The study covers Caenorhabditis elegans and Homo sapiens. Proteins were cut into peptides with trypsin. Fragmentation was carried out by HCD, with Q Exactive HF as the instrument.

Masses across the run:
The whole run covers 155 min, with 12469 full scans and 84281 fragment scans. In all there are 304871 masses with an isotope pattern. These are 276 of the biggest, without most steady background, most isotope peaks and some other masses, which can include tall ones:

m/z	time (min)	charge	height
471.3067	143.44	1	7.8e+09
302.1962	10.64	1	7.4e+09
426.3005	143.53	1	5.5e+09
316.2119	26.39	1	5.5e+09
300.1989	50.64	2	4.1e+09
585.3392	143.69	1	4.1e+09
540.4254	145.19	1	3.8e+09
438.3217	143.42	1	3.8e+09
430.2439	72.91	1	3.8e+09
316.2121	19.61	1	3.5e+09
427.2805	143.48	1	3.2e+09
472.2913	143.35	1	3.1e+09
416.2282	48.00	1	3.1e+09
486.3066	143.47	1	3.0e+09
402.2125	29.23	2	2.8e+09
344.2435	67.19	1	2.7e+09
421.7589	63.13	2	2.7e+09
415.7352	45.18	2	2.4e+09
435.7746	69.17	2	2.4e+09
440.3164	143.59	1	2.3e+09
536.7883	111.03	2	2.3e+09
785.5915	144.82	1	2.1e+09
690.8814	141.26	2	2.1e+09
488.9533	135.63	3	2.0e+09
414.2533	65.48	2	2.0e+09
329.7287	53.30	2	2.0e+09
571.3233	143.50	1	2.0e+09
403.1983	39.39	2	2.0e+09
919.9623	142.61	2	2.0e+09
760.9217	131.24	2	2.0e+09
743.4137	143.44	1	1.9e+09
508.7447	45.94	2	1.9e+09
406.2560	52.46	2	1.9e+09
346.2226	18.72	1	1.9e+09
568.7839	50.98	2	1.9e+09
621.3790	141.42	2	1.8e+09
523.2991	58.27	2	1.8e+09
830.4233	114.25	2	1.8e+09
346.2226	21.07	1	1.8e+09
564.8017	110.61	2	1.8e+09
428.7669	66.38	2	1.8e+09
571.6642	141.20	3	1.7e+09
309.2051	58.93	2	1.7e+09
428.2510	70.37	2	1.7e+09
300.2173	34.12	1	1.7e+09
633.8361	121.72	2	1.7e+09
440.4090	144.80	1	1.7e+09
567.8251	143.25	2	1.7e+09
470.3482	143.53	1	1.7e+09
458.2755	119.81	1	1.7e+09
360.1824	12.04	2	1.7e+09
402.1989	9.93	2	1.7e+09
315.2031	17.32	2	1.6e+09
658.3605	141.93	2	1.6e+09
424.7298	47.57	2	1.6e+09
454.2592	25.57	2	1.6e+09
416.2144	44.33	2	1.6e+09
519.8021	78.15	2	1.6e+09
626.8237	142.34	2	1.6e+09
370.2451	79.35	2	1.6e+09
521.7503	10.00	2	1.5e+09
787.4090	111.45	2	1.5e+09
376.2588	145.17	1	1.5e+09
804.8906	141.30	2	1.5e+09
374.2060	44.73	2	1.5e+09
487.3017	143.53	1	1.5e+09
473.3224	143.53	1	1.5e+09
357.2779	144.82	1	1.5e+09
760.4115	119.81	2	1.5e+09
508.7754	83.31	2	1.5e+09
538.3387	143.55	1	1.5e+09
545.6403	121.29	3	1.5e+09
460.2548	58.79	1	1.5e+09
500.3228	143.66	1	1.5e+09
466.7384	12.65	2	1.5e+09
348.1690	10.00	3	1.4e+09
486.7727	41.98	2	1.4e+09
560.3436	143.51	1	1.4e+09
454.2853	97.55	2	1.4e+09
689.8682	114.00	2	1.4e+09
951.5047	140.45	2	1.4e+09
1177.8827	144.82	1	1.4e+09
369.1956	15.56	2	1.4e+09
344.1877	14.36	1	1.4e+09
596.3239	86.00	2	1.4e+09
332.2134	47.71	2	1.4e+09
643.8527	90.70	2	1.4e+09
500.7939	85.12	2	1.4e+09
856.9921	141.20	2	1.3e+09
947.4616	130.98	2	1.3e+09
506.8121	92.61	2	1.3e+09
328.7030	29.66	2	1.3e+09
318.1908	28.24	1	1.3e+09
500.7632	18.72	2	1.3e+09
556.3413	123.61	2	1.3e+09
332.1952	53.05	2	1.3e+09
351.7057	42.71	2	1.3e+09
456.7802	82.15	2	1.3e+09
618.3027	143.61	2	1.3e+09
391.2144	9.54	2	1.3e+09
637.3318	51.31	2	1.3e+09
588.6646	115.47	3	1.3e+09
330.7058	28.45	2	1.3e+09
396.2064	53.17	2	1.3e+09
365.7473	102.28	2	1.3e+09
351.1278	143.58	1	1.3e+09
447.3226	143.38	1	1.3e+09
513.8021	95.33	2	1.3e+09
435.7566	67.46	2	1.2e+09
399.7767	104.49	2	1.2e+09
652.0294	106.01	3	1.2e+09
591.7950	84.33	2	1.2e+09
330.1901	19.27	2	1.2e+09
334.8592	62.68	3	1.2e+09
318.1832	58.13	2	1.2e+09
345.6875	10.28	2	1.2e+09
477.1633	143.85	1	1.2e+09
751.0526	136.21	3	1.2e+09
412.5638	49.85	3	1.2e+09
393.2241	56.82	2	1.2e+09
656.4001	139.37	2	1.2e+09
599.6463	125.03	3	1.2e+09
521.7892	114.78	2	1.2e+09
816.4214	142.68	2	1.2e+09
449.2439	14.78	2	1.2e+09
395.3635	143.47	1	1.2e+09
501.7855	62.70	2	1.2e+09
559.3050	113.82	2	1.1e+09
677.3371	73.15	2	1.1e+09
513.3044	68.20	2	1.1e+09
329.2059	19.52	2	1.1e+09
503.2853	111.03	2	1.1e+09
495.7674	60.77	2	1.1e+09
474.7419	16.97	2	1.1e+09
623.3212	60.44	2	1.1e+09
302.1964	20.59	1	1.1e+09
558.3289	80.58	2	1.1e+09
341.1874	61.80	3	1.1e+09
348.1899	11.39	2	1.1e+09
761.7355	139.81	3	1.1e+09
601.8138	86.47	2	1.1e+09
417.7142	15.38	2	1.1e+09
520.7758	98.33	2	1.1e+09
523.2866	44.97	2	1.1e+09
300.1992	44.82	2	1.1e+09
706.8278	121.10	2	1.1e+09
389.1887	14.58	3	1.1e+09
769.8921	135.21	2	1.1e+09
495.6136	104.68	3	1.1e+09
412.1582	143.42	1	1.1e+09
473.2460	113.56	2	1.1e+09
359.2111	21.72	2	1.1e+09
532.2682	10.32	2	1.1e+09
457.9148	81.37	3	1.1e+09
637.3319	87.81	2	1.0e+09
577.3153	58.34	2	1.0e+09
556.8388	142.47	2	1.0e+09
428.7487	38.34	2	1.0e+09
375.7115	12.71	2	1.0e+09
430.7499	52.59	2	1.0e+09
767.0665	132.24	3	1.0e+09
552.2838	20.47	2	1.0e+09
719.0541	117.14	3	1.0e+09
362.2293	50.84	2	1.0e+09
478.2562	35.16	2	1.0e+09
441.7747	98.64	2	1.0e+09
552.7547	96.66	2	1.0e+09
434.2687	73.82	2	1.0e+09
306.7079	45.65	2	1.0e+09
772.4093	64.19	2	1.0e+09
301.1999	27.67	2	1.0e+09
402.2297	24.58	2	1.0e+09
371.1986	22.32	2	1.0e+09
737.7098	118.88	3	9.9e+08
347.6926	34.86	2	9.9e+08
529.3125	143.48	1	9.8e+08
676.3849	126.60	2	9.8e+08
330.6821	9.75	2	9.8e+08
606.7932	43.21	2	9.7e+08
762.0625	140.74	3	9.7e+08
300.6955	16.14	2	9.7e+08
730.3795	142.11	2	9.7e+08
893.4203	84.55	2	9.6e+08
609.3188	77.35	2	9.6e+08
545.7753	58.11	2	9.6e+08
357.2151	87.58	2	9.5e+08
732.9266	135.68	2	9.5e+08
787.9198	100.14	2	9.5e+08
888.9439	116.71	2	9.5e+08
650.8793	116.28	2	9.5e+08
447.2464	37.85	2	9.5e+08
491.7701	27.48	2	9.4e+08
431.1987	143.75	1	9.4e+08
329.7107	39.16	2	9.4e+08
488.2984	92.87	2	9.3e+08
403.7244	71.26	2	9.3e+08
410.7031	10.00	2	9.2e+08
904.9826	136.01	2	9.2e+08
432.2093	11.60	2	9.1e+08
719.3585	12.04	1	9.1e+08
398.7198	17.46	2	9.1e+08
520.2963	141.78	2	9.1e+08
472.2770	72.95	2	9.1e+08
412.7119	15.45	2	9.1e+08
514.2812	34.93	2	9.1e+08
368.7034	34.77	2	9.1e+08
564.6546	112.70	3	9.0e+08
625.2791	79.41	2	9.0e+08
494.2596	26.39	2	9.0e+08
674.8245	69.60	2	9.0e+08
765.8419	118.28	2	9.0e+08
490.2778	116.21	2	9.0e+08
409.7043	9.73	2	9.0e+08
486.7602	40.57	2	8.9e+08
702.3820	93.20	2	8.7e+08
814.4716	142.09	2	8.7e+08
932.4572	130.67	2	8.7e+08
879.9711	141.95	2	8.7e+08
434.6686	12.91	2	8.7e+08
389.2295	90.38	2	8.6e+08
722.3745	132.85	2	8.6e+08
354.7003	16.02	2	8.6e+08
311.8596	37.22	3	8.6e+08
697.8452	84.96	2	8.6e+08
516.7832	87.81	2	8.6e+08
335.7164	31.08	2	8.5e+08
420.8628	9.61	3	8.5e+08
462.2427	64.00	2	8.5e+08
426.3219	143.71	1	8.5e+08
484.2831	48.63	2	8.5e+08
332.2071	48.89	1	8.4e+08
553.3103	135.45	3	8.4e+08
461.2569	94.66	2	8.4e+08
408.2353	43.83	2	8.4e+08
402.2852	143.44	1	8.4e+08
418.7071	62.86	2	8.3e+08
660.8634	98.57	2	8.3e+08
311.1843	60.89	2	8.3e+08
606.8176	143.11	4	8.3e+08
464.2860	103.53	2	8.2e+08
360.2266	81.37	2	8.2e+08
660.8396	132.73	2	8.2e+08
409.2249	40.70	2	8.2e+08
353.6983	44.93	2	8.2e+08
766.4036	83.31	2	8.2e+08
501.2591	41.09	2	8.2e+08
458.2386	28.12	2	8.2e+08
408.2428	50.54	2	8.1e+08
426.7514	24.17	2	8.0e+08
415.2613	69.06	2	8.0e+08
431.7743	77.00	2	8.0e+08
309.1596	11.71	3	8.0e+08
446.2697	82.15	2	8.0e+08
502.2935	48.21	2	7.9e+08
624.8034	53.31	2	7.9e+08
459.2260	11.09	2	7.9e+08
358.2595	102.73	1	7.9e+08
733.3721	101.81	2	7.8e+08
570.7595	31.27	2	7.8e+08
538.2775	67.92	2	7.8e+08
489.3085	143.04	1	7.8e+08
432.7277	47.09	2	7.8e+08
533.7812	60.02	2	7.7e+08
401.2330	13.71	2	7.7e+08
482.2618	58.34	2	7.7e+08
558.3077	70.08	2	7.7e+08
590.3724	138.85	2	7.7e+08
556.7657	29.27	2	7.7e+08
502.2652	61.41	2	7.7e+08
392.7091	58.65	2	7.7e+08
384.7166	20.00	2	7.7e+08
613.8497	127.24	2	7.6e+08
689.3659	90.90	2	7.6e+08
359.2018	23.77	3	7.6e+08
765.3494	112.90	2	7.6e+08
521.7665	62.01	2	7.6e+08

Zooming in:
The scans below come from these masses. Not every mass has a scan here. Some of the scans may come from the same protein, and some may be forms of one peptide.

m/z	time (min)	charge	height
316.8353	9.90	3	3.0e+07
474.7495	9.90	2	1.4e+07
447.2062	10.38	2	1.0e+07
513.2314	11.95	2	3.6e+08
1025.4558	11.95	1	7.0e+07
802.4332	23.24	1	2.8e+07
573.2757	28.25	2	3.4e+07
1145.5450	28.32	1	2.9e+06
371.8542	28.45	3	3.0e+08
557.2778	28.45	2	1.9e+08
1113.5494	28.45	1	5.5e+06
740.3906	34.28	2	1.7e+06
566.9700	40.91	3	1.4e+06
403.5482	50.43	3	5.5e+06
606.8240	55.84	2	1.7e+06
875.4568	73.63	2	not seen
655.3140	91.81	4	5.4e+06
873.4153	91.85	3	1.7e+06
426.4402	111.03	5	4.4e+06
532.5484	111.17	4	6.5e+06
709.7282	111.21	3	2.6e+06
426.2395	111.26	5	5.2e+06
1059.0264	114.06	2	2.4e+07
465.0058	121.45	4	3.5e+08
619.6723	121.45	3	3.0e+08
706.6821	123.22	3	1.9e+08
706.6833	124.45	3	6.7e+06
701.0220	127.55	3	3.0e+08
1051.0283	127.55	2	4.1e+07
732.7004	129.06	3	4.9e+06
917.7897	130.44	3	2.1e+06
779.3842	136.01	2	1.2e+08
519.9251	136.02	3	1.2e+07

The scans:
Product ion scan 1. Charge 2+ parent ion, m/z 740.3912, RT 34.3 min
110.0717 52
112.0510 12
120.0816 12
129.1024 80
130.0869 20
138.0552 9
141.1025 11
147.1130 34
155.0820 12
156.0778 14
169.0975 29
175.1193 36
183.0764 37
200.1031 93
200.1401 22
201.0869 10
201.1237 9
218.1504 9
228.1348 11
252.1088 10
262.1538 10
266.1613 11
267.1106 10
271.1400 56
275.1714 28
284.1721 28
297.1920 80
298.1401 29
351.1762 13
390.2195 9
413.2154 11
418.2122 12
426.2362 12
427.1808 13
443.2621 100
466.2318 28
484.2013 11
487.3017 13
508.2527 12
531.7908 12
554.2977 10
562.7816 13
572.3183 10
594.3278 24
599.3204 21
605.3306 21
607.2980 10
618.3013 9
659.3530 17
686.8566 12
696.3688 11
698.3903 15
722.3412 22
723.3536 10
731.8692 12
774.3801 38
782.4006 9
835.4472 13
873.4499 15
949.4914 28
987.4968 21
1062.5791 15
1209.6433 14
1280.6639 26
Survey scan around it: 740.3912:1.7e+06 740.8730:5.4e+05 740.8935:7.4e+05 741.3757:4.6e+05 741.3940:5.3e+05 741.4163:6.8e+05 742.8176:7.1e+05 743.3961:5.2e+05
Likeliest peptide: AQAFLNHVK[Carboxymethyl]EHK (confidence 75%)
From: Large ribosomal subunit protein uL22 (rpl-17, Q9BL19), if the peptide is right
Labelled peaks:
147.1130	y1
284.1721	y2
413.2154	y3
599.3204	y4
698.3903	y5
835.4472	y6
949.4914	y7
1062.5791	y8
531.7908	y8²⁺
1209.6433	y9
605.3306	y9²⁺
1280.6639	y10
200.1031	b2
271.1400	b3
418.2122	b4
782.4006	b7
129.1024	y1-H2O
130.0869	y1-NH3
266.1613	y2-H2O
466.2318	y7-H2O²⁺
696.3688	y11-NH3²⁺
183.0764	b2-NH3
731.8692	p-NH3²⁺
200.1401	int. LN-CO
228.1348	int. LN
252.1088	int. NH
267.1106	int. EH
110.0717	imm H
120.0816	imm F

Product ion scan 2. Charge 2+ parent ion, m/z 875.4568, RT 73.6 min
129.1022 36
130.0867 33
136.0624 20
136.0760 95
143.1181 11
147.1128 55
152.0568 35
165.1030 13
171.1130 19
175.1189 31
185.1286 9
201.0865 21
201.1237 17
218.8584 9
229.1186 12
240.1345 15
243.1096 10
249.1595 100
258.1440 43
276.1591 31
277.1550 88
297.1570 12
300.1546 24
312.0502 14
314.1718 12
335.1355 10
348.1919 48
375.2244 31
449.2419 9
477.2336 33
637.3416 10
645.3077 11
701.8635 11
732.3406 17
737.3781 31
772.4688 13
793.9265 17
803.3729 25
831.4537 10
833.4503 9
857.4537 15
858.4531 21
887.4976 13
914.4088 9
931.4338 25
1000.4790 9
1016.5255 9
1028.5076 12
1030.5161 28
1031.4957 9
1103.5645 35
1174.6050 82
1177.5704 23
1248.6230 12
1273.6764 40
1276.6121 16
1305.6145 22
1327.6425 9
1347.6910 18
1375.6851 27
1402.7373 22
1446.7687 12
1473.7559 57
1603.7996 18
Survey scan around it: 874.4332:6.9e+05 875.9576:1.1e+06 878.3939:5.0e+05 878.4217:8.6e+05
Likeliest peptide: YLAEVASEDRAAVVEK (confidence 99%)
From: 14-3-3-like protein 1 (par-5, P41932)
Labelled peaks:
147.1128	y1
276.1591	y2
375.2244	y3
772.4688	y7
887.4976	y8
1103.5645	y10
1174.6050	y11
1273.6764	y12
637.3416	y12²⁺
701.8635	y13²⁺
1473.7559	y14
737.3781	y14²⁺
793.9265	y15²⁺
277.1550	b2
348.1919	b3
477.2336	b4
1276.6121	b12
1375.6851	b13
1603.7996	b15
129.1022	y1-H2O
130.0867	y1-NH3
258.1440	y2-H2O
249.1595	a2
449.2419	a4
1248.6230	a12
1347.6910	a13
143.1181	int. VA-CO
171.1130	int. VA
185.1286	int. LA
201.0865	int. AE
201.1237	int. EV-CO
229.1186	int. EV
300.1546	int. AEV
314.1718	int. LAE
136.0760	imm Y

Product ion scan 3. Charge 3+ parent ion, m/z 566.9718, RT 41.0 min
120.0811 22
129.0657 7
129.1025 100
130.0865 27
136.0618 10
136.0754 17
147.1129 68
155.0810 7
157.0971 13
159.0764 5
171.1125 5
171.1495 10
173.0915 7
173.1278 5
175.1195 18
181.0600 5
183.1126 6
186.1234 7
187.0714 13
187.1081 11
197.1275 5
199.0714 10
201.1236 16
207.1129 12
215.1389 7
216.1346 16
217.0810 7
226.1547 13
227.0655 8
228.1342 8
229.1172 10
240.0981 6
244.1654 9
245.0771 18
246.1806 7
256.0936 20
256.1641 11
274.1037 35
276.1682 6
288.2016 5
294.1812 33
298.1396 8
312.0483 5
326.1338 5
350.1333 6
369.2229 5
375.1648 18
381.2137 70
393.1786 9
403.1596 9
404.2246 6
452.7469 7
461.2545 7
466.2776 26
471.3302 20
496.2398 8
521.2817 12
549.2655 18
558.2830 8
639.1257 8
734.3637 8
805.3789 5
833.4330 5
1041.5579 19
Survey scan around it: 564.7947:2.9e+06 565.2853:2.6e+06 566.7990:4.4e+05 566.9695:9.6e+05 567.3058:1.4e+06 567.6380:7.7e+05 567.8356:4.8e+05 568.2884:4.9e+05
Likeliest peptide: EDVVSKPTDDAAPKVK (confidence 90%)
From: Large ribosomal subunit protein uL22 (rpl-17, Q9BL19)
Labelled peaks:
147.1129	y1
246.1806	y2
471.3302	y4
1041.5579	y10
521.2817	y10²⁺
245.0771	b2
129.1025	y1-H2O
130.0865	y1-NH3
227.0655	b2-H2O
326.1338	b3-H2O
217.0810	a2

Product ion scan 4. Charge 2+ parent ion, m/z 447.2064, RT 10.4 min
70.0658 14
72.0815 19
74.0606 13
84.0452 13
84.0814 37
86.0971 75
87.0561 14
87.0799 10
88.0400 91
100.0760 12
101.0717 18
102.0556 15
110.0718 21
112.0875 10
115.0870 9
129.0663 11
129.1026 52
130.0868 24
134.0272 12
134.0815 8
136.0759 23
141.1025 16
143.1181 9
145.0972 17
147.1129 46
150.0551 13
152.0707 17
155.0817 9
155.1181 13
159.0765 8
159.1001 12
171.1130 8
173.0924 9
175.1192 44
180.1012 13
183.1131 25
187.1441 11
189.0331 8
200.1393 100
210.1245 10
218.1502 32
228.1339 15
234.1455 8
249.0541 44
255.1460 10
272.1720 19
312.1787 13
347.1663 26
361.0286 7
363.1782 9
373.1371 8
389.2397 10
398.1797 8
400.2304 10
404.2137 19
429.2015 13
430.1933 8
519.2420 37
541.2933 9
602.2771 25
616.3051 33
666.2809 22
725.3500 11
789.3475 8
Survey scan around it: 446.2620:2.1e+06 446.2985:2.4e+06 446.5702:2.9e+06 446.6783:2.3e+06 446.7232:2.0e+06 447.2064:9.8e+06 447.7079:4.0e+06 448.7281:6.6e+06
Likeliest peptide: NLM[Oxidation]N[Deamidated]GEAK (confidence 99%)
From: Probable sodium/potassium-transporting ATPase subunit beta-3 (nkb-3, Q9XUY5)
Labelled peaks:
147.1129	y1
218.1502	y2
404.2137	y4
519.2420	y5
666.2809	y6
228.1339	b2
129.1026	y1-H2O
130.0868	y1-NH3
602.2771	y6-CH4SO
210.1245	b2-H2O
87.0561	a1
200.1393	a2
373.1371	int. N[Deamidated]GEA
84.0452	imm E-H2O
84.0814	imm K-NH3
86.0971	imm L/I
102.0556	imm E

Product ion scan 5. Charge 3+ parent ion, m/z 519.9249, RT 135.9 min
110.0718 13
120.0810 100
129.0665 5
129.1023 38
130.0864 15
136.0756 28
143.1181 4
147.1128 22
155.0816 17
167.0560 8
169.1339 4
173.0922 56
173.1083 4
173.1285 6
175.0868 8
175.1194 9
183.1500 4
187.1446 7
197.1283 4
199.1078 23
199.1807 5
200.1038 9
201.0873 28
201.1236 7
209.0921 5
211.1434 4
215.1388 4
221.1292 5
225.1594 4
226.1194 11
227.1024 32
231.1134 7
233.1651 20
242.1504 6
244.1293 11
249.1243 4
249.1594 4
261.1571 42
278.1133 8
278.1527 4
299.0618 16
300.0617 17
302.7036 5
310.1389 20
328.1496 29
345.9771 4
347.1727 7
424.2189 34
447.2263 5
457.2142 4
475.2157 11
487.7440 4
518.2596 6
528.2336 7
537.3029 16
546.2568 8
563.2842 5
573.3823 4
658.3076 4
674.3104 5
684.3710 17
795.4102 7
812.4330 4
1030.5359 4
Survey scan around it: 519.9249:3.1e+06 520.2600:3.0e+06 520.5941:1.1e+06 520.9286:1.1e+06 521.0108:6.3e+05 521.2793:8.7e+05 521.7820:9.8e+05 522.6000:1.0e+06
Likeliest peptide: AEPETFAQFLYNK (confidence 99%)
From: Probable sodium/potassium-transporting ATPase subunit beta-3 (nkb-3, Q9XUY5)
Labelled peaks:
147.1128	y1
261.1571	y2
424.2189	y3
537.3029	y4
684.3710	y5
812.4330	y6
1030.5359	y8
201.0873	b2
528.2336	b5
129.1023	y1-H2O
130.0864	y1-NH3
244.1293	y2-NH3
795.4102	y6-NH3
173.0922	a2
199.1078	int. EP-CO
200.1038	int. AQ
209.0921	int. EP-H2O
221.1292	int. TF-CO
227.1024	int. EP
231.1134	int. TF-H2O
249.1243	int. TF
278.1133	int. YN
310.1389	int. PET-H2O
328.1496	int. PET
347.1727	int. FAQ
475.2157	int. PETF
546.2568	int. PETFA
674.3104	int. PETFAQ
120.0810	imm F
136.0756	imm Y

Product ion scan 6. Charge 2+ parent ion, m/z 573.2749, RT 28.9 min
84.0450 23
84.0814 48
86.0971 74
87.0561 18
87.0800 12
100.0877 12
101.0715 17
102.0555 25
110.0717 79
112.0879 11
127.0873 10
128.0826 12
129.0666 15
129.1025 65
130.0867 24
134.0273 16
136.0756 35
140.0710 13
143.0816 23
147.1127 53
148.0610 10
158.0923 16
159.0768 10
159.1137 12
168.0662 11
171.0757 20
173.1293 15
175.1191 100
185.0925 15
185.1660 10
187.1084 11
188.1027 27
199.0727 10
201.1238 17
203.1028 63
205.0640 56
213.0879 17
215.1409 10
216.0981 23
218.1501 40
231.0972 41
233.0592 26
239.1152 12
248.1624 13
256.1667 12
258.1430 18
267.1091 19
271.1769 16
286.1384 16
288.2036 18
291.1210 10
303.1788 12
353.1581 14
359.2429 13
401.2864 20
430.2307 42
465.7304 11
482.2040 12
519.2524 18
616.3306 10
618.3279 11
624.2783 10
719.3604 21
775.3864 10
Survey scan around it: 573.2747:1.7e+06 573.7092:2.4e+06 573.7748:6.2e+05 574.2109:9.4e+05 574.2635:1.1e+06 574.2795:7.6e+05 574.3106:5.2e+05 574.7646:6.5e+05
Likeliest peptide: NTHEAAM[Dioxidation]ALR (confidence 90%)
From: Large ribosomal subunit protein uL22 (rpl-17, Q9BL19)
Labelled peaks:
175.1191	y1
288.2036	y2
359.2429	y3
465.7304	y8²⁺
216.0981	b2
353.1581	b3
482.2040	b4
624.2783	b6
158.0923	y1-NH3
271.1769	y2-NH3
775.3864	y7-H2O
199.0727	b2-NH3
87.0561	a1
188.1027	a2
84.0450	imm E-H2O
86.0971	imm L/I
102.0555	imm E
110.0717	imm H
112.0879	imm R-NH3

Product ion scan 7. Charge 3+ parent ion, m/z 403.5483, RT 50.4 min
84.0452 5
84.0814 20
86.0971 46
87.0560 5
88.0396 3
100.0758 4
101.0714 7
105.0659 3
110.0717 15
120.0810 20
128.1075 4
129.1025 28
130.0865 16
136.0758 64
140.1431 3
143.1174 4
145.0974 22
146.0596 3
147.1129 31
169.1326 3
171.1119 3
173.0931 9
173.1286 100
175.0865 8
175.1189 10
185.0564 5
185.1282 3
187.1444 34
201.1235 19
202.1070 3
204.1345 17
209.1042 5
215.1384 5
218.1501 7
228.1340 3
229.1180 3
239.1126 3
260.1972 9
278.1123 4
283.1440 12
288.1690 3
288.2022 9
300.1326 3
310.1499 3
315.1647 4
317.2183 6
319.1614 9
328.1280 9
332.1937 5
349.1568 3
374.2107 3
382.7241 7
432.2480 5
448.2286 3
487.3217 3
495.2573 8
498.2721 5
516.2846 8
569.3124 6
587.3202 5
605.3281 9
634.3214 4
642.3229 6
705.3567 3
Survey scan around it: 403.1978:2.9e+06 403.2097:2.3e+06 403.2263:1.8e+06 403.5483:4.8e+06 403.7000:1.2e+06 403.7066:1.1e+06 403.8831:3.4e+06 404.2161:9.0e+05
Likeliest peptide: TIDDPNHVLGK (confidence 99%)
From: IBR domain-containing protein (CELE_F26F12.3, H2KYE2)
Labelled peaks:
147.1129	y1
204.1345	y2
317.2183	y3
382.7241	y7²⁺
215.1384	b2
129.1025	y1-H2O
130.0865	y1-NH3
374.2107	y7-NH3²⁺
187.1444	a2
448.2286	int. PNHV
84.0814	imm K-NH3
86.0971	imm L/I
87.0560	imm N
88.0396	imm D
110.0717	imm H

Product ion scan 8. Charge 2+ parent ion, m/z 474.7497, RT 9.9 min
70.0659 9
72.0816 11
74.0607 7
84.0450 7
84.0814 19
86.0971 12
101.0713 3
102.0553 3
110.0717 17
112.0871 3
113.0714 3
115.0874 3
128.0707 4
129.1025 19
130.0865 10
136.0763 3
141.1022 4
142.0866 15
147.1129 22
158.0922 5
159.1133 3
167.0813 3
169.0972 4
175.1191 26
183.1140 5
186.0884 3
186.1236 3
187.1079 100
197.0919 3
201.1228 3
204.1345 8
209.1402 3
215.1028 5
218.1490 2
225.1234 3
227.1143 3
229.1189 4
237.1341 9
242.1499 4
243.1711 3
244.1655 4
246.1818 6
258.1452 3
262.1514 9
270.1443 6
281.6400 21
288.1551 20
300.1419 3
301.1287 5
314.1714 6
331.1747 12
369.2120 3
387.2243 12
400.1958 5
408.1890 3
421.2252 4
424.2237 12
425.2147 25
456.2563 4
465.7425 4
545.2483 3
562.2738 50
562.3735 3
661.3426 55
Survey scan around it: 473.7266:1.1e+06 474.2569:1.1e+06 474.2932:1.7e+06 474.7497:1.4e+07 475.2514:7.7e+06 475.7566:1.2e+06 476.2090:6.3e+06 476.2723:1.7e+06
Likeliest peptide: TK[Carboxymethyl]VHYSR (confidence 75%)
From: Large ribosomal subunit protein uL22 (rpl-17, Q9BL19), if the peptide is right
Labelled peaks:
175.1191	y1
262.1514	y2
425.2147	y3
562.2738	y4
281.6400	y4²⁺
661.3426	y5
331.1747	y5²⁺
424.2237	y6²⁺
288.1551	b2
387.2243	b3
158.0922	y1-NH3
408.1890	y3-NH3
545.2483	y4-NH3
270.1443	b2-H2O
369.2120	b3-H2O
74.0607	a1
465.7425	p-H2O²⁺
209.1402	int. VH-CO
237.1341	int. VH
301.1287	int. HY
400.1958	int. VHY
72.0816	imm V
110.0717	imm H
112.0871	imm R-NH3
136.0763	imm Y

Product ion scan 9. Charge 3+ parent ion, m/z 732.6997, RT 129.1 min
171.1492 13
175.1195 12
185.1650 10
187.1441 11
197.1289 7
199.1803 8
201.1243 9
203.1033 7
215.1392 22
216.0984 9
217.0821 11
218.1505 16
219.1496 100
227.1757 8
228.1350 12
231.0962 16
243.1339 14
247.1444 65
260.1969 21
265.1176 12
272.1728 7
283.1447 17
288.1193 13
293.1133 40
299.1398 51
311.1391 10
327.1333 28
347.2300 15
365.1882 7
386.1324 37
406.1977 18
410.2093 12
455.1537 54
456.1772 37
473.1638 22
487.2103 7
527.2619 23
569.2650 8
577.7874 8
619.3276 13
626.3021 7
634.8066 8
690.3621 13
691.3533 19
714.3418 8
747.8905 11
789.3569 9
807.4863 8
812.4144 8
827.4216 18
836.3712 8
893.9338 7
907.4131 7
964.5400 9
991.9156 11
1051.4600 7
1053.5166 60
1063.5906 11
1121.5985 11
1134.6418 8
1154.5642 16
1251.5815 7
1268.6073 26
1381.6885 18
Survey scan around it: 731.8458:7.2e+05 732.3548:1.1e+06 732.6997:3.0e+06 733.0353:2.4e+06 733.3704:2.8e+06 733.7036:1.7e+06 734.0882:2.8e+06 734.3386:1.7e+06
Likeliest peptide: VFYYEILNTPEHAC[Carbamidomethyl]QLAK (confidence 99%)
From: 14-3-3-like protein 1 (par-5, P41932)
Labelled peaks:
218.1505	y2
619.3276	y5
690.3621	y6
827.4216	y7
1053.5166	y9
527.2619	y9²⁺
1154.5642	y10
577.7874	y10²⁺
1268.6073	y11
634.8066	y11²⁺
1381.6885	y12
691.3533	y12²⁺
747.8905	y13²⁺
812.4144	y14²⁺
247.1444	b2
410.2093	b3
201.1243	y2-NH3
1251.5815	y11-NH3
219.1496	a2
199.1803	int. IL-CO
215.1392	int. EI-CO
216.0984	int. NT
227.1757	int. IL
228.1350	int. LN
243.1339	int. EI
265.1176	int. YE-CO
283.1447	int. FY-CO
293.1133	int. YE
299.1398	int. YY-CO
311.1391	int. FY
327.1333	int. YY
406.1977	int. YEI
456.1772	int. YYE
569.2650	int. YYEI

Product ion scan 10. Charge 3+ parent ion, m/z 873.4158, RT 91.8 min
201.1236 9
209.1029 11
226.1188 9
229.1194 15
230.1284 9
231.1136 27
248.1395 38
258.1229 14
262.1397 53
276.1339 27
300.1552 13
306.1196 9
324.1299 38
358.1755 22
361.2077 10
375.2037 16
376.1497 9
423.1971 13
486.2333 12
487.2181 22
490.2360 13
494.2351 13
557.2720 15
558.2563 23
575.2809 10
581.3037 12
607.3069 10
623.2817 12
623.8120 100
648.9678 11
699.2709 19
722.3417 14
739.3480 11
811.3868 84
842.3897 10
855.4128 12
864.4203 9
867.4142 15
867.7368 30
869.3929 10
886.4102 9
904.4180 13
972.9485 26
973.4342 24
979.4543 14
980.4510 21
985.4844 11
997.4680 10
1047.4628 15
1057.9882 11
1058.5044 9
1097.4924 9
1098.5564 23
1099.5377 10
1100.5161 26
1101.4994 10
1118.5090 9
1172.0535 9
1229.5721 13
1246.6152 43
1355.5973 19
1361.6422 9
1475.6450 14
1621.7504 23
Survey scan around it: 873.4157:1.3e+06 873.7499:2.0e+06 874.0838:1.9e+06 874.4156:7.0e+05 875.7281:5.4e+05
Likeliest peptide: QFVEAVHADPYDPNREQNFVDK (confidence 99%)
From: Vinculin (deb-1, P19826)
Labelled peaks:
262.1397	y2
361.2077	y3
1246.6152	y10
623.8120	y10²⁺
1361.6422	y11
1621.7504	y13
811.3868	y13²⁺
904.4180	y15²⁺
972.9485	y16²⁺
1057.9882	y18²⁺
1172.0535	y20²⁺
276.1339	b2
375.2037	b3
575.2809	b5
997.4680	b9
258.1229	b2-H2O
358.1755	b3-NH3
486.2333	b4-H2O
487.2181	b4-NH3
557.2720	b5-H2O
558.2563	b5-NH3
979.4543	b9-H2O
980.4510	b9-NH3
490.2360	b9-H2O²⁺
1355.5973	b12-NH3
1047.4628	b18-NH3²⁺
248.1395	a2
867.4142	p-H2O³⁺
867.7368	p-NH3³⁺
201.1236	int. VE-CO
209.1029	int. HA
229.1194	int. VE
300.1552	int. VEA
324.1299	int. HAD
376.1497	int. DPY
423.1971	int. VHAD
739.3480	int. PNREQN

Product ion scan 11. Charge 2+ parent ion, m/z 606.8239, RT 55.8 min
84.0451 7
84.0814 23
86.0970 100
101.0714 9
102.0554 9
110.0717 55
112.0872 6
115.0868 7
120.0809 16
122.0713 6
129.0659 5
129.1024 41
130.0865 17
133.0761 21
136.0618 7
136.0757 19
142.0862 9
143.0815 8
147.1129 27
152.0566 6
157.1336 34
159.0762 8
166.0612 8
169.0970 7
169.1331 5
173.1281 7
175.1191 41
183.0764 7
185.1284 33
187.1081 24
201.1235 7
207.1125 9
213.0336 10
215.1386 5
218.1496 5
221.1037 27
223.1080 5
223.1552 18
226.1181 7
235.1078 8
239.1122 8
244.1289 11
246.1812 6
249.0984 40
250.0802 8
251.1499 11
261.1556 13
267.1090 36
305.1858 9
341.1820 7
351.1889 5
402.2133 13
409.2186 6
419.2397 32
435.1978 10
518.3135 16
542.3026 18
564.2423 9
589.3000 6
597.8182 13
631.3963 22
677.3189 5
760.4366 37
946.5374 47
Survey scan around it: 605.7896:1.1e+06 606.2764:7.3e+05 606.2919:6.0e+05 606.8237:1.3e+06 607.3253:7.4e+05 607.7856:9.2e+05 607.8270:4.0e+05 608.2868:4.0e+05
Likeliest peptide: EHK[Carboxymethyl]EIVPFR (confidence 75%)
From: Large ribosomal subunit protein uL22 (rpl-17, Q9BL19), if the peptide is right
Labelled peaks:
175.1191	y1
419.2397	y3
518.3135	y4
631.3963	y5
760.4366	y6
946.5374	y7
542.3026	y8²⁺
267.1090	b2
402.2133	y3-NH3
249.0984	b2-H2O
435.1978	b3-H2O
564.2423	b4-H2O
102.0554	a1
239.1122	a2
597.8182	p-H2O²⁺
84.0451	imm E-H2O
86.0970	imm L/I
110.0717	imm H
112.0872	imm R-NH3
120.0809	imm F

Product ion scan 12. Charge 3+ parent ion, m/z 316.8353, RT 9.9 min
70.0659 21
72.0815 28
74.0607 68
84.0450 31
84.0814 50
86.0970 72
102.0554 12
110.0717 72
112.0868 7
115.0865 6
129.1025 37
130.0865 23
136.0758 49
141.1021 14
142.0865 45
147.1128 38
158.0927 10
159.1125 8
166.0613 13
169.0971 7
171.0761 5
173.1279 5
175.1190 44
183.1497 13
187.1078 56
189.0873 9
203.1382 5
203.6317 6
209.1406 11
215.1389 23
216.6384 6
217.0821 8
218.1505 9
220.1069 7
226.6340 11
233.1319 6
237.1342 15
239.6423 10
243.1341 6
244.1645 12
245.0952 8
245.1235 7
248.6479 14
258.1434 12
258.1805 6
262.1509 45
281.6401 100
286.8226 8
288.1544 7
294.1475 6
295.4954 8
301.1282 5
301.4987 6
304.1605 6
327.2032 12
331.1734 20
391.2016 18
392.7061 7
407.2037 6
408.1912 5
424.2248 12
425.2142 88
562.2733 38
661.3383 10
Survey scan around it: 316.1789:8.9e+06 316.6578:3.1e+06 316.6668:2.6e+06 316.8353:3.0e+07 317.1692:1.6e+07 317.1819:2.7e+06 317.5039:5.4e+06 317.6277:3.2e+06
Likeliest peptide: TK[Carboxymethyl]VHYSR (confidence 75%)
From: Large ribosomal subunit protein uL22 (rpl-17, Q9BL19), if the peptide is right
Labelled peaks:
175.1190	y1
262.1509	y2
425.2142	y3
562.2733	y4
281.6401	y4²⁺
661.3383	y5
331.1734	y5²⁺
424.2248	y6²⁺
288.1544	b2
158.0927	y1-NH3
245.1235	y2-NH3
407.2037	y3-H2O
408.1912	y3-NH3
74.0607	a1
209.1406	int. VH-CO
237.1342	int. VH
301.1282	int. HY
72.0815	imm V
110.0717	imm H
112.0868	imm R-NH3
136.0758	imm Y

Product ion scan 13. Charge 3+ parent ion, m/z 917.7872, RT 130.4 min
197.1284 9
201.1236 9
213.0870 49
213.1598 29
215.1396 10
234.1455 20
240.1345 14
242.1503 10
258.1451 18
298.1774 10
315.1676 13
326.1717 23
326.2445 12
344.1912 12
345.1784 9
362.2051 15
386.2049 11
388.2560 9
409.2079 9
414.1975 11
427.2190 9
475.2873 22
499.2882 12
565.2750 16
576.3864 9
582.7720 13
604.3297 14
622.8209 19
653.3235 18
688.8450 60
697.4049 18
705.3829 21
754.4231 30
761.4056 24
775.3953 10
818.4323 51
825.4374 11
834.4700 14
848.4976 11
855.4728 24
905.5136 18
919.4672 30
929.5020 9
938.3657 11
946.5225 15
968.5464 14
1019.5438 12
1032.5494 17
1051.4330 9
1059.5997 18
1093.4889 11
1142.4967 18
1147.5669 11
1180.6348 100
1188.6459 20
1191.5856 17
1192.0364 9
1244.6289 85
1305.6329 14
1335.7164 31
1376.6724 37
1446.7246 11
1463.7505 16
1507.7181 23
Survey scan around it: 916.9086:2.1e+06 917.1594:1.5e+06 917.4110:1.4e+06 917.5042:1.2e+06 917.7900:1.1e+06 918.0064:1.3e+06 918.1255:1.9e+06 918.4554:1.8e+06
Likeliest peptide: LVILHEEANDGNAMPDLTGPVGM[Oxidation]VSR (confidence 99%)
From: Vinculin (deb-1, P19826)
Labelled peaks:
565.2750	y5
761.4056	y7
818.4323	y8
919.4672	y9
1032.5494	y10
1147.5669	y11
1244.6289	y12
622.8209	y12²⁺
1446.7246	y14
213.1598	b2
326.2445	b3
576.3864	b5
834.4700	b7
905.5136	b8
1019.5438	b9
1191.5856	b11
1305.6329	b12
653.3235	b12²⁺
1376.6724	b13
688.8450	b13²⁺
1507.7181	b14
344.1912	y3-NH3
754.4231	y8-CH4SO
855.4728	y9-CH4SO
968.5464	y10-CH4SO
1180.6348	y12-CH4SO
197.1284	int. PV
213.0870	int. PD
215.1396	int. LT
326.1717	int. PDL
427.2190	int. PDLT

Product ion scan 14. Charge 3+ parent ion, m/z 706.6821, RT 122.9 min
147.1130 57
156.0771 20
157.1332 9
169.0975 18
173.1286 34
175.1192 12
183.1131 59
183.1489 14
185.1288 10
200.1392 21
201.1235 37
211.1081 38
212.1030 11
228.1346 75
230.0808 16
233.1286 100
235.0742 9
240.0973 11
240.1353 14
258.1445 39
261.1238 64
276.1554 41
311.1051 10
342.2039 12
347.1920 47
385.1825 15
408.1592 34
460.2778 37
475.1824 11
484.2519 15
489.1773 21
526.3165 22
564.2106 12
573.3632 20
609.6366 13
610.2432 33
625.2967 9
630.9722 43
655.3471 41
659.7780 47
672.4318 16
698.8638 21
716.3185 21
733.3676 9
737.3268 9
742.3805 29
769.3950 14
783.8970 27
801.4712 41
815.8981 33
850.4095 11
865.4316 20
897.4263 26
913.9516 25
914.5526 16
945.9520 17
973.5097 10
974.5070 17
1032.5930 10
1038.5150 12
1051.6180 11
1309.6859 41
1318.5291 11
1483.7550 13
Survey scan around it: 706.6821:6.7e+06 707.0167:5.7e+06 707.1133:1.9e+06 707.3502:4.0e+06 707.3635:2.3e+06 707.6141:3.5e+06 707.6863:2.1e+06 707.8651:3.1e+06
Likeliest peptide: no peptide assigned

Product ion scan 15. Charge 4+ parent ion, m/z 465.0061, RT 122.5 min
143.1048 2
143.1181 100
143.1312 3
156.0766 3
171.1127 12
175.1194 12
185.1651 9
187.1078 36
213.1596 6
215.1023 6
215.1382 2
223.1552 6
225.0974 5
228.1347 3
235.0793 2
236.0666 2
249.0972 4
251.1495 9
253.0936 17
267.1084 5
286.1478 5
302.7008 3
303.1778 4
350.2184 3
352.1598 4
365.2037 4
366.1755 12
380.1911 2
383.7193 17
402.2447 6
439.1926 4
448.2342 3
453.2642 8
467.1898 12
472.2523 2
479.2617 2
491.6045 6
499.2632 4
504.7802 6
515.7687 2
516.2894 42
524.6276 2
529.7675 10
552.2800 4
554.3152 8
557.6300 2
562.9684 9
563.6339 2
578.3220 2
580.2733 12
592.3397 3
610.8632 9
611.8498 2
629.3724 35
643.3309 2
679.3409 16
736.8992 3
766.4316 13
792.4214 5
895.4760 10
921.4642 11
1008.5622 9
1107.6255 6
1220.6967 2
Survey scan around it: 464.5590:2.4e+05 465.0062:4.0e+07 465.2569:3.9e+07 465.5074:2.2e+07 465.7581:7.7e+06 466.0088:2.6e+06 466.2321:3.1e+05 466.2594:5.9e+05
Likeliest peptide: GLDVDHLVIEHINVQR (confidence 99%)
From: Large ribosomal subunit protein uL22 (rpl-17, Q9BL19)
Labelled peaks:
175.1194	y1
303.1778	y2
402.2447	y3
516.2894	y4
629.3724	y5
766.4316	y6
383.7193	y6²⁺
895.4760	y7
448.2342	y7²⁺
1008.5622	y8
504.7802	y8²⁺
1107.6255	y9
554.3152	y9²⁺
1220.6967	y10
610.8632	y10²⁺
453.2642	y11³⁺
736.8992	y12²⁺
491.6045	y12³⁺
524.6276	y13³⁺
562.9684	y14³⁺
171.1127	b2
286.1478	y2-NH3
499.2632	y4-NH3
143.1181	a2
185.1651	int. LV-CO
187.1078	int. DV-CO
213.1596	int. LV
215.1023	int. DV
223.1552	int. HL-CO
225.0974	int. DH-CO
228.1347	int. IN
249.0972	int. EH-H2O
251.1495	int. HL
253.0936	int. DH
267.1084	int. EH
350.2184	int. HLV
352.1598	int. VDH
366.1755	int. DHL
380.1911	int. IEH
467.1898	int. DVDH
479.2617	int. VIEH

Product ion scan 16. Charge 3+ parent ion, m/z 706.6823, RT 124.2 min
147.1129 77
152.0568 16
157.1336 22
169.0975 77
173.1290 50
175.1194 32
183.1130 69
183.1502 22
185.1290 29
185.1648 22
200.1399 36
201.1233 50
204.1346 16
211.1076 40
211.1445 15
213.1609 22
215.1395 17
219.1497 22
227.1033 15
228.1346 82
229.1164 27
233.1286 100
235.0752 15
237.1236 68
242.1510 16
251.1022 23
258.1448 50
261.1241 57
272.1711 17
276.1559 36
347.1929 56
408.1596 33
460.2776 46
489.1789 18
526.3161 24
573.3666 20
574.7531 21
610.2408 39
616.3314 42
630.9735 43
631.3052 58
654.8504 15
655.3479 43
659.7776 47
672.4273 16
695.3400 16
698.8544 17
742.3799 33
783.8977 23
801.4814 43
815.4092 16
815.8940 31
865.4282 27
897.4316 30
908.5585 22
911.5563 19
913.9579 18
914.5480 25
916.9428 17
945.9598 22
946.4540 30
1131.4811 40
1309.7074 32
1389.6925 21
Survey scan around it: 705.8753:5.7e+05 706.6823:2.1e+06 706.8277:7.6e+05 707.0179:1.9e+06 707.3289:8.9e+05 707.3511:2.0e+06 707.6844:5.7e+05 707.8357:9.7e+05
Likeliest peptide: no confident match

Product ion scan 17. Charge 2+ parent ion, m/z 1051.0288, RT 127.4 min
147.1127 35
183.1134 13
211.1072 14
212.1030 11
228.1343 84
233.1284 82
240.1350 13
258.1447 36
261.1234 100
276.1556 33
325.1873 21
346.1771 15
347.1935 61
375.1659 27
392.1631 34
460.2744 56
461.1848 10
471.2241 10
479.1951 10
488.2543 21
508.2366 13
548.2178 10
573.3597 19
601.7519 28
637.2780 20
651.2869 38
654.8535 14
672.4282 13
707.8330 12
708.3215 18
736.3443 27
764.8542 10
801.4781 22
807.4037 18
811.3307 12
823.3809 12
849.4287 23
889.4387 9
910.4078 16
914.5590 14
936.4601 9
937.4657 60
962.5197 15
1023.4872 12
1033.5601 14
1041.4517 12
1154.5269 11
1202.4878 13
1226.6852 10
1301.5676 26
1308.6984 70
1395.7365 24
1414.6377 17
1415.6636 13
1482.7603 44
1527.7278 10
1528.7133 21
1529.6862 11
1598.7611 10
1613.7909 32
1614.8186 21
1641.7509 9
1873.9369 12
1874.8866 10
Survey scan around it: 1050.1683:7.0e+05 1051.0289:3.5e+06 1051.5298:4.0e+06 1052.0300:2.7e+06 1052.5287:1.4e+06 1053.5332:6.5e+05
Likeliest peptide: INPYMSSPC[Carbamidomethyl]HIEVILAEK (confidence 99%)
From: Large ribosomal subunit protein uL22 (rpl-17, Q9BL19)
Labelled peaks:
147.1127	y1
276.1556	y2
347.1935	y3
460.2744	y4
573.3597	y5
672.4282	y6
801.4781	y7
914.5590	y8
1308.6984	y11
654.8535	y11²⁺
1395.7365	y12
1482.7603	y13
1613.7909	y14
807.4037	y14²⁺
1873.9369	y16
937.4657	y16²⁺
228.1343	b2
325.1873	b3
488.2543	b4
1528.7133	b13
764.8542	b13²⁺
258.1447	y2-H2O
211.1072	b2-NH3
471.2241	b4-NH3
212.1030	int. NP
233.1284	int. PY-CO
261.1234	int. PY
375.1659	int. NPY
392.1631	int. PYM
479.1951	int. PYMS
508.2366	int. PC[Carbamidomethyl]HI
637.2780	int. PC[Carbamidomethyl]HIE
736.3443	int. PC[Carbamidomethyl]HIEV

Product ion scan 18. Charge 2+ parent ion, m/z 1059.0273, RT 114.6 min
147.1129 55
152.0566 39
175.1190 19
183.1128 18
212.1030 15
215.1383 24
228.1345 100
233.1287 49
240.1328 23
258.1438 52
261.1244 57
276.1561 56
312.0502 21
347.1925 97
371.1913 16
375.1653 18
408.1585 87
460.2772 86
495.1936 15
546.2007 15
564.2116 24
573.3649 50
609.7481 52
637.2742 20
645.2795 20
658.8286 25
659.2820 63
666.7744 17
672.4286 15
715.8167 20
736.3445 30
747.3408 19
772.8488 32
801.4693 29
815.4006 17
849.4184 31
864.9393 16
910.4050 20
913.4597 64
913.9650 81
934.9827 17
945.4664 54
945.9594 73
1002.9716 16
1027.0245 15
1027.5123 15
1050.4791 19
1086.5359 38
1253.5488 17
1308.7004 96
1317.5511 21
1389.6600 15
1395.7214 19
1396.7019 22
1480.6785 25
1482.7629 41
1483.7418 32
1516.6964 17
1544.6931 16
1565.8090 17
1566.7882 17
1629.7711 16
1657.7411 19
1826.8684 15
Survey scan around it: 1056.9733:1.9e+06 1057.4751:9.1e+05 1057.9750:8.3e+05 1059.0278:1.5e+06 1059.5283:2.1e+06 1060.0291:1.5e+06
Against scan 17, this peptide measures about 16.00 Da heavier. The peaks in common include that scan's y3, y4, y5, y6, y7, y11, y12 and y13. Moved by the same mass, divided by the ion's charge: that scan's b13 to 1544.6931, b13²⁺ to 772.8488, y14²⁺ to 815.4006, y16²⁺ to 945.4664.
Likeliest peptide: INPYM[Oxidation]SSPC[Carbamidomethyl]HIEVILAEK (confidence 99%)
From: Large ribosomal subunit protein uL22 (rpl-17, Q9BL19)
Labelled peaks:
147.1129	y1
276.1561	y2
347.1925	y3
460.2772	y4
573.3649	y5
672.4286	y6
801.4693	y7
1308.7004	y11
1395.7214	y12
1482.7629	y13
815.4006	y14²⁺
945.4664	y16²⁺
228.1345	b2
1544.6931	b13
772.8488	b13²⁺
258.1438	y2-H2O
1565.8090	y14-CH4SO
913.4597	y16-CH4SO²⁺
1516.6964	a13
1027.0245	p-CH4SO²⁺
375.1653	int. NPY
408.1585	int. PYM[Oxidation]
495.1936	int. PYM[Oxidation]S
637.2742	int. PC[Carbamidomethyl]HIE
736.3445	int. PC[Carbamidomethyl]HIEV
913.9650	y16-CH4SO²⁺+i

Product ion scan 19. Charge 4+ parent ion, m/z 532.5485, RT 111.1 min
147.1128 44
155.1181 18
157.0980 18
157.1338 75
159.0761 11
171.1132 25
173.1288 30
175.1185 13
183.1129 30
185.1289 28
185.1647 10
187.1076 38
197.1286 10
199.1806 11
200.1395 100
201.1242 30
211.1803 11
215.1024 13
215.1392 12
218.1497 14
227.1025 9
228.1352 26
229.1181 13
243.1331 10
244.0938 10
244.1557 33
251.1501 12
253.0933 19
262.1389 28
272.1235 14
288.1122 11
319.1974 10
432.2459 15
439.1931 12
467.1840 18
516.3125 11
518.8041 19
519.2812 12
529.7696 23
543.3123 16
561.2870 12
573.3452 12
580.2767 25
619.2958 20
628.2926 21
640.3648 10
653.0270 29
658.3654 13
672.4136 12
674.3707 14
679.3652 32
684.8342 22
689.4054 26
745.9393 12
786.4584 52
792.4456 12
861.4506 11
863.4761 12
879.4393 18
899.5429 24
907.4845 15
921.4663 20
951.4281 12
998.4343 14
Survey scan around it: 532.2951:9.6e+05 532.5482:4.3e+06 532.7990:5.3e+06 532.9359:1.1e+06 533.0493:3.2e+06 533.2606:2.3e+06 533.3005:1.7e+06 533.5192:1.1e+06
Compared with scan 15, the neutral mass is about 270.17 Da heavier. Recurring here: scan 15's b2. Moved by the same mass, divided by the ion's charge: scan 15's y2 to 573.3452 (y5 here), y3 to 672.4136 (y6 here), y4 to 786.4584 (y7 here), y5 to 899.5429 (y8 here), y6²⁺ to 518.8041 (y9²⁺ here).
Likeliest peptide: GLDVDHLVIEHINVQRAAK (confidence 99%)
From: Large ribosomal subunit protein uL22 (rpl-17, Q9BL19)
Labelled peaks:
147.1128	y1
218.1497	y2
573.3452	y5
672.4136	y6
786.4584	y7
899.5429	y8
518.8041	y9²⁺
689.4054	y12²⁺
745.9393	y13²⁺
543.3123	y14³⁺
653.0270	y17³⁺
171.1132	b2
200.1395	y2-H2O
201.1242	y2-NH3
863.4761	y15-NH3²⁺

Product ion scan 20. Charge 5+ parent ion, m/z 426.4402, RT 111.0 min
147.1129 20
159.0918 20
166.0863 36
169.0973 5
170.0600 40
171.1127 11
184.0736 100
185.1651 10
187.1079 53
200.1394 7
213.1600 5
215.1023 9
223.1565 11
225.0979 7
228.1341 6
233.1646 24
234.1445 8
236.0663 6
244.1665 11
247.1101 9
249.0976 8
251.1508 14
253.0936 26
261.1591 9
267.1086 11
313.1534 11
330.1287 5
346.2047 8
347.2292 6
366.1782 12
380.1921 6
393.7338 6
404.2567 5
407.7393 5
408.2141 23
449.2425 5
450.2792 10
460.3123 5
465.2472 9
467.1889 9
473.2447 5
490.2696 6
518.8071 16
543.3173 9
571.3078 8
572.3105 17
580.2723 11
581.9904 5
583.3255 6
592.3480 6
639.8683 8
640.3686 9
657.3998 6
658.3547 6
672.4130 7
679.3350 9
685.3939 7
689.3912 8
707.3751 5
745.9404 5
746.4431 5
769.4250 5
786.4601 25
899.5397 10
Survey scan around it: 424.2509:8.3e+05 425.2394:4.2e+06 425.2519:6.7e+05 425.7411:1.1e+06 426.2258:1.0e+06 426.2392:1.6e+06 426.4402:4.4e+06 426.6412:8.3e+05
Likeliest peptide: GLDVDHLVIEHINVQRAAK at M+1 (confidence 99%)
From: Large ribosomal subunit protein uL22 (rpl-17, Q9BL19)
Labelled peaks:
147.1129	y1
672.4130	y6
786.4601	y7
393.7338	y7²⁺
899.5397	y8
450.2792	y8²⁺
518.8071	y9²⁺
346.2047	y9³⁺
583.3255	y10²⁺
639.8683	y11²⁺
689.3912	y12²⁺
745.9404	y13²⁺
543.3173	y14³⁺
171.1127	b2
200.1394	y2-H2O
769.4250	y7-NH3
640.3686	y11²⁺+i
746.4431	y13²⁺+i

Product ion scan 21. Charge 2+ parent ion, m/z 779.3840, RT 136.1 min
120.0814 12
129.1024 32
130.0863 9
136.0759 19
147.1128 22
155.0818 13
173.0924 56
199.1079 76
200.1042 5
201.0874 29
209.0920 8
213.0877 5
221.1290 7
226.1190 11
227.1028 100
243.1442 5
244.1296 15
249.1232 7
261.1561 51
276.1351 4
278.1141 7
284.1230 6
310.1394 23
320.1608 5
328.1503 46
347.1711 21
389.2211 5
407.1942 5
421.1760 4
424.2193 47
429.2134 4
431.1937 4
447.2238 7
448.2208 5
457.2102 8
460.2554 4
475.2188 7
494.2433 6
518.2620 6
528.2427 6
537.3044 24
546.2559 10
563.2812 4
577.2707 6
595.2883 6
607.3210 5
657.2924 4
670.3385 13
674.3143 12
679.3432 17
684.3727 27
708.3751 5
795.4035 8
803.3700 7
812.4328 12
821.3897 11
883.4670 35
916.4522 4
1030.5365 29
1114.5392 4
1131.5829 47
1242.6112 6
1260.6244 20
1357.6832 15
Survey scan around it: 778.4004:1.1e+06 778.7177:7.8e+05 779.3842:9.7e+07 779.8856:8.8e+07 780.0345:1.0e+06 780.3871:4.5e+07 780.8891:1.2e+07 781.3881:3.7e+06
Same neutral mass as scan 5, at another charge and at about the same time. Recurring here: scan 5's b2, y1, y2, y3, y4, y5, y6 and y8.
Likeliest peptide: AEPETFAQFLYNK (confidence 99%)
From: Probable sodium/potassium-transporting ATPase subunit beta-3 (nkb-3, Q9XUY5)
Labelled peaks:
147.1128	y1
261.1561	y2
424.2193	y3
537.3044	y4
684.3727	y5
812.4328	y6
883.4670	y7
1030.5365	y8
1131.5829	y9
1260.6244	y10
1357.6832	y11
679.3432	y11²⁺
201.0874	b2
129.1024	y1-H2O
130.0863	y1-NH3
243.1442	y2-H2O
244.1296	y2-NH3
407.1942	y3-NH3
795.4035	y6-NH3
1242.6112	y10-H2O
670.3385	y11-H2O²⁺
657.2924	b6-H2O
173.0924	a2
199.1079	int. EP-CO
200.1042	int. AQ
209.0920	int. EP-H2O
221.1290	int. TF-CO
227.1028	int. EP
249.1232	int. TF
276.1351	int. QF
278.1141	int. YN
310.1394	int. PET-H2O
320.1608	int. TFA
328.1503	int. PET
347.1711	int. FAQ
389.2211	int. QFL
448.2208	int. TFAQ
460.2554	int. AQFL
475.2188	int. PETF
494.2433	int. FAQF
546.2559	int. PETFA
674.3143	int. PETFAQ
120.0814	imm F
136.0759	imm Y

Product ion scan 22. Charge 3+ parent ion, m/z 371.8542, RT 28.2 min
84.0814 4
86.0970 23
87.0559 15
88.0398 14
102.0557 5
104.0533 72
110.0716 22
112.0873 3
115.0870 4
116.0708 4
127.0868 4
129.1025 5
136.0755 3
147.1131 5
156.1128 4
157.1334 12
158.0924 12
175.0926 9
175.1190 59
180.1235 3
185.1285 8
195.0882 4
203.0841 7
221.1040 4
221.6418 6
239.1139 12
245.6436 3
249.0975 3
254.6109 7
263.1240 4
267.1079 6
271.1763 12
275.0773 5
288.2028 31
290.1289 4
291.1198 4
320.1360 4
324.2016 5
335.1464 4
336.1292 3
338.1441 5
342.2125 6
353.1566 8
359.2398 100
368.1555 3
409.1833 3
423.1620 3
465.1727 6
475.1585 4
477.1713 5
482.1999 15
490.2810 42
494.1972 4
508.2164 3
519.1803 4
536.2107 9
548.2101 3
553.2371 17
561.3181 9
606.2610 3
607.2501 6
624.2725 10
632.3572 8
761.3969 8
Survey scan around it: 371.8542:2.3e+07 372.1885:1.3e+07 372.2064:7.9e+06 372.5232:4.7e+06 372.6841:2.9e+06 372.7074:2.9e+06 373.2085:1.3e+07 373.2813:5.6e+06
Compared with scan 6, this peptide measures about 31.99 Da lighter. The peaks in common include scan 6's b3, b4, b6, y1, y2 and y3.
Likeliest peptide: NTHEAAMALR (confidence 99%)
From: Large ribosomal subunit protein uL22 (rpl-17, Q9BL19)
Labelled peaks:
175.1190	y1
288.2028	y2
359.2398	y3
180.1235	y3²⁺
490.2810	y4
245.6436	y4²⁺
561.3181	y5
632.3572	y6
761.3969	y7
353.1566	b3
482.1999	b4
553.2371	b5
624.2725	b6
158.0924	y1-NH3
271.1763	y2-NH3
342.2125	y3-NH3
335.1464	b3-H2O
336.1292	b3-NH3
465.1727	b4-NH3
536.2107	b5-NH3
606.2610	b6-H2O
607.2501	b6-NH3
87.0559	a1
157.1334	int. AL-CO
185.1285	int. AL
203.0841	int. AM
221.1040	int. TH-H2O
239.1139	int. TH
249.0975	int. HE-H2O
267.1079	int. HE
320.1360	int. HEA-H2O
338.1441	int. HEA
368.1555	int. THE
409.1833	int. HEAA
86.0970	imm L/I
102.0557	imm E
104.0533	imm M
110.0716	imm H
112.0873	imm R-NH3

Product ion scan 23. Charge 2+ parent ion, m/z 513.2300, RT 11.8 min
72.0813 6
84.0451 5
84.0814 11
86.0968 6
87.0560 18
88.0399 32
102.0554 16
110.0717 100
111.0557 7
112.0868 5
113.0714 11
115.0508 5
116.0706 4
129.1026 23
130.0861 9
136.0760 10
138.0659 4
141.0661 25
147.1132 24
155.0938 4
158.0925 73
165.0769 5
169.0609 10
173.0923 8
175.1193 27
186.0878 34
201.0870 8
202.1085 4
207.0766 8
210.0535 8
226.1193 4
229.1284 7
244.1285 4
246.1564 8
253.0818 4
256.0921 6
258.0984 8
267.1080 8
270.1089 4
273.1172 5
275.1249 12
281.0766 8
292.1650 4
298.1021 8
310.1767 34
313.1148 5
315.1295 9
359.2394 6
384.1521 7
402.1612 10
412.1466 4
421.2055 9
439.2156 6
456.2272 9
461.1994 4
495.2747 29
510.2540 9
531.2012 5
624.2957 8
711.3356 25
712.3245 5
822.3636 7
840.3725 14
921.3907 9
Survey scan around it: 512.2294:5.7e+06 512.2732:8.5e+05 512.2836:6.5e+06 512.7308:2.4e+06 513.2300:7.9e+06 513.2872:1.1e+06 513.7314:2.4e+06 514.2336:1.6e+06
Likeliest peptide: NAESNAEYK (confidence 99%)
From: Large ribosomal subunit protein uL22 (rpl-17, Q9BL19)
Labelled peaks:
147.1132	y1
310.1767	y2
439.2156	y3
510.2540	y4
624.2957	y5
711.3356	y6
840.3725	y7
186.0878	b2
315.1295	b3
402.1612	b4
129.1026	y1-H2O
130.0861	y1-NH3
292.1650	y2-H2O
421.2055	y3-H2O
822.3636	y7-H2O
169.0609	b2-NH3
298.1021	b3-NH3
384.1521	b4-H2O
87.0560	a1
158.0925	a2
273.1172	int. SNA
84.0451	imm E-H2O
84.0814	imm K-NH3
102.0554	imm E
136.0760	imm Y

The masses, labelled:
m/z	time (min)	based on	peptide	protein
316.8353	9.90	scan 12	TK[Carboxymethyl]VHYSR (uncertain)	rpl-17, if the peptide is right
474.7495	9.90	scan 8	TK[Carboxymethyl]VHYSR (uncertain)	rpl-17, if the peptide is right
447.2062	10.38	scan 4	NLM[Oxidation]N[Deamidated]GEAK	nkb-3
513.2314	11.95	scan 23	NAESNAEYK	rpl-17
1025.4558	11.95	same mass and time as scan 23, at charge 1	NAESNAEYK	rpl-17
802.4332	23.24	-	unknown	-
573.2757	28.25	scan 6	NTHEAAM[Dioxidation]ALR	rpl-17
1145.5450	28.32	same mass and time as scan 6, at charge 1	NTHEAAM[Dioxidation]ALR	rpl-17
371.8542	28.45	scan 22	NTHEAAMALR	rpl-17
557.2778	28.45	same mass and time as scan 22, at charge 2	NTHEAAMALR	rpl-17
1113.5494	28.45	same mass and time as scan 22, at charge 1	NTHEAAMALR	rpl-17
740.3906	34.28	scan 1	AQAFLNHVK[Carboxymethyl]EHK (uncertain)	rpl-17, if the peptide is right
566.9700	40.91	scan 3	EDVVSKPTDDAAPKVK	rpl-17
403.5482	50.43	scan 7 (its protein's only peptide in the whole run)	TIDDPNHVLGK	IBR domain-containing protein (H2KYE2) (rests on one peptide)
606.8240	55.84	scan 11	EHK[Carboxymethyl]EIVPFR (uncertain)	rpl-17, if the peptide is right
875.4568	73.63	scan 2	YLAEVASEDRAAVVEK	par-5
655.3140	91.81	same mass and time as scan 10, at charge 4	QFVEAVHADPYDPNREQNFVDK	deb-1
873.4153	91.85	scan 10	QFVEAVHADPYDPNREQNFVDK	deb-1
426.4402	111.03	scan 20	GLDVDHLVIEHINVQRAAK at M+1	rpl-17
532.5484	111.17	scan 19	GLDVDHLVIEHINVQRAAK	rpl-17
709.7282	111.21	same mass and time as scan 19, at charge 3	GLDVDHLVIEHINVQRAAK	rpl-17
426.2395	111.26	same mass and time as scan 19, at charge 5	GLDVDHLVIEHINVQRAAK	rpl-17
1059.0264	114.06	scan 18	INPYM[Oxidation]SSPC[Carbamidomethyl]HIEVILAEK	rpl-17
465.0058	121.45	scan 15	GLDVDHLVIEHINVQR	rpl-17
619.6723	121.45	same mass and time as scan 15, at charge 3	GLDVDHLVIEHINVQR	rpl-17
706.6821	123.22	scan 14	unknown	-
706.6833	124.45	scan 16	unknown	-
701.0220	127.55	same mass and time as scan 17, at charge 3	INPYMSSPC[Carbamidomethyl]HIEVILAEK	rpl-17
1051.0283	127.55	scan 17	INPYMSSPC[Carbamidomethyl]HIEVILAEK	rpl-17
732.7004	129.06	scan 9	VFYYEILNTPEHAC[Carbamidomethyl]QLAK	par-5
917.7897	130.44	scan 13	LVILHEEANDGNAMPDLTGPVGM[Oxidation]VSR	deb-1
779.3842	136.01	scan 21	AEPETFAQFLYNK	nkb-3
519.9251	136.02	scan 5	AEPETFAQFLYNK	nkb-3

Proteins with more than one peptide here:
- Scans 2 and 9: 2 peptides of 14-3-3-like protein 1 (par-5, P41932). These scans cover residues 130-145 and 177-194 of its 248 residues.
- Scans 3, 6, 15, 17, 18, 19, 20, 22 and 23: 6 peptides of Large ribosomal subunit protein uL22 (rpl-17, Q9BL19). These scans cover residues 30-39, 99-126 and 138-171 of its 187 residues. Scans 1, 8, 11 and 12 may belong here too.
- Scans 4, 5 and 21: 2 peptides of Probable sodium/potassium-transporting ATPase subunit beta-3 (nkb-3, Q9XUY5). These scans cover residues 13-33 of its 317 residues.
- Scans 10 and 13: 2 peptides of Vinculin (deb-1, P19826). These scans cover residues 103-128 and 584-605 of its 1090 residues.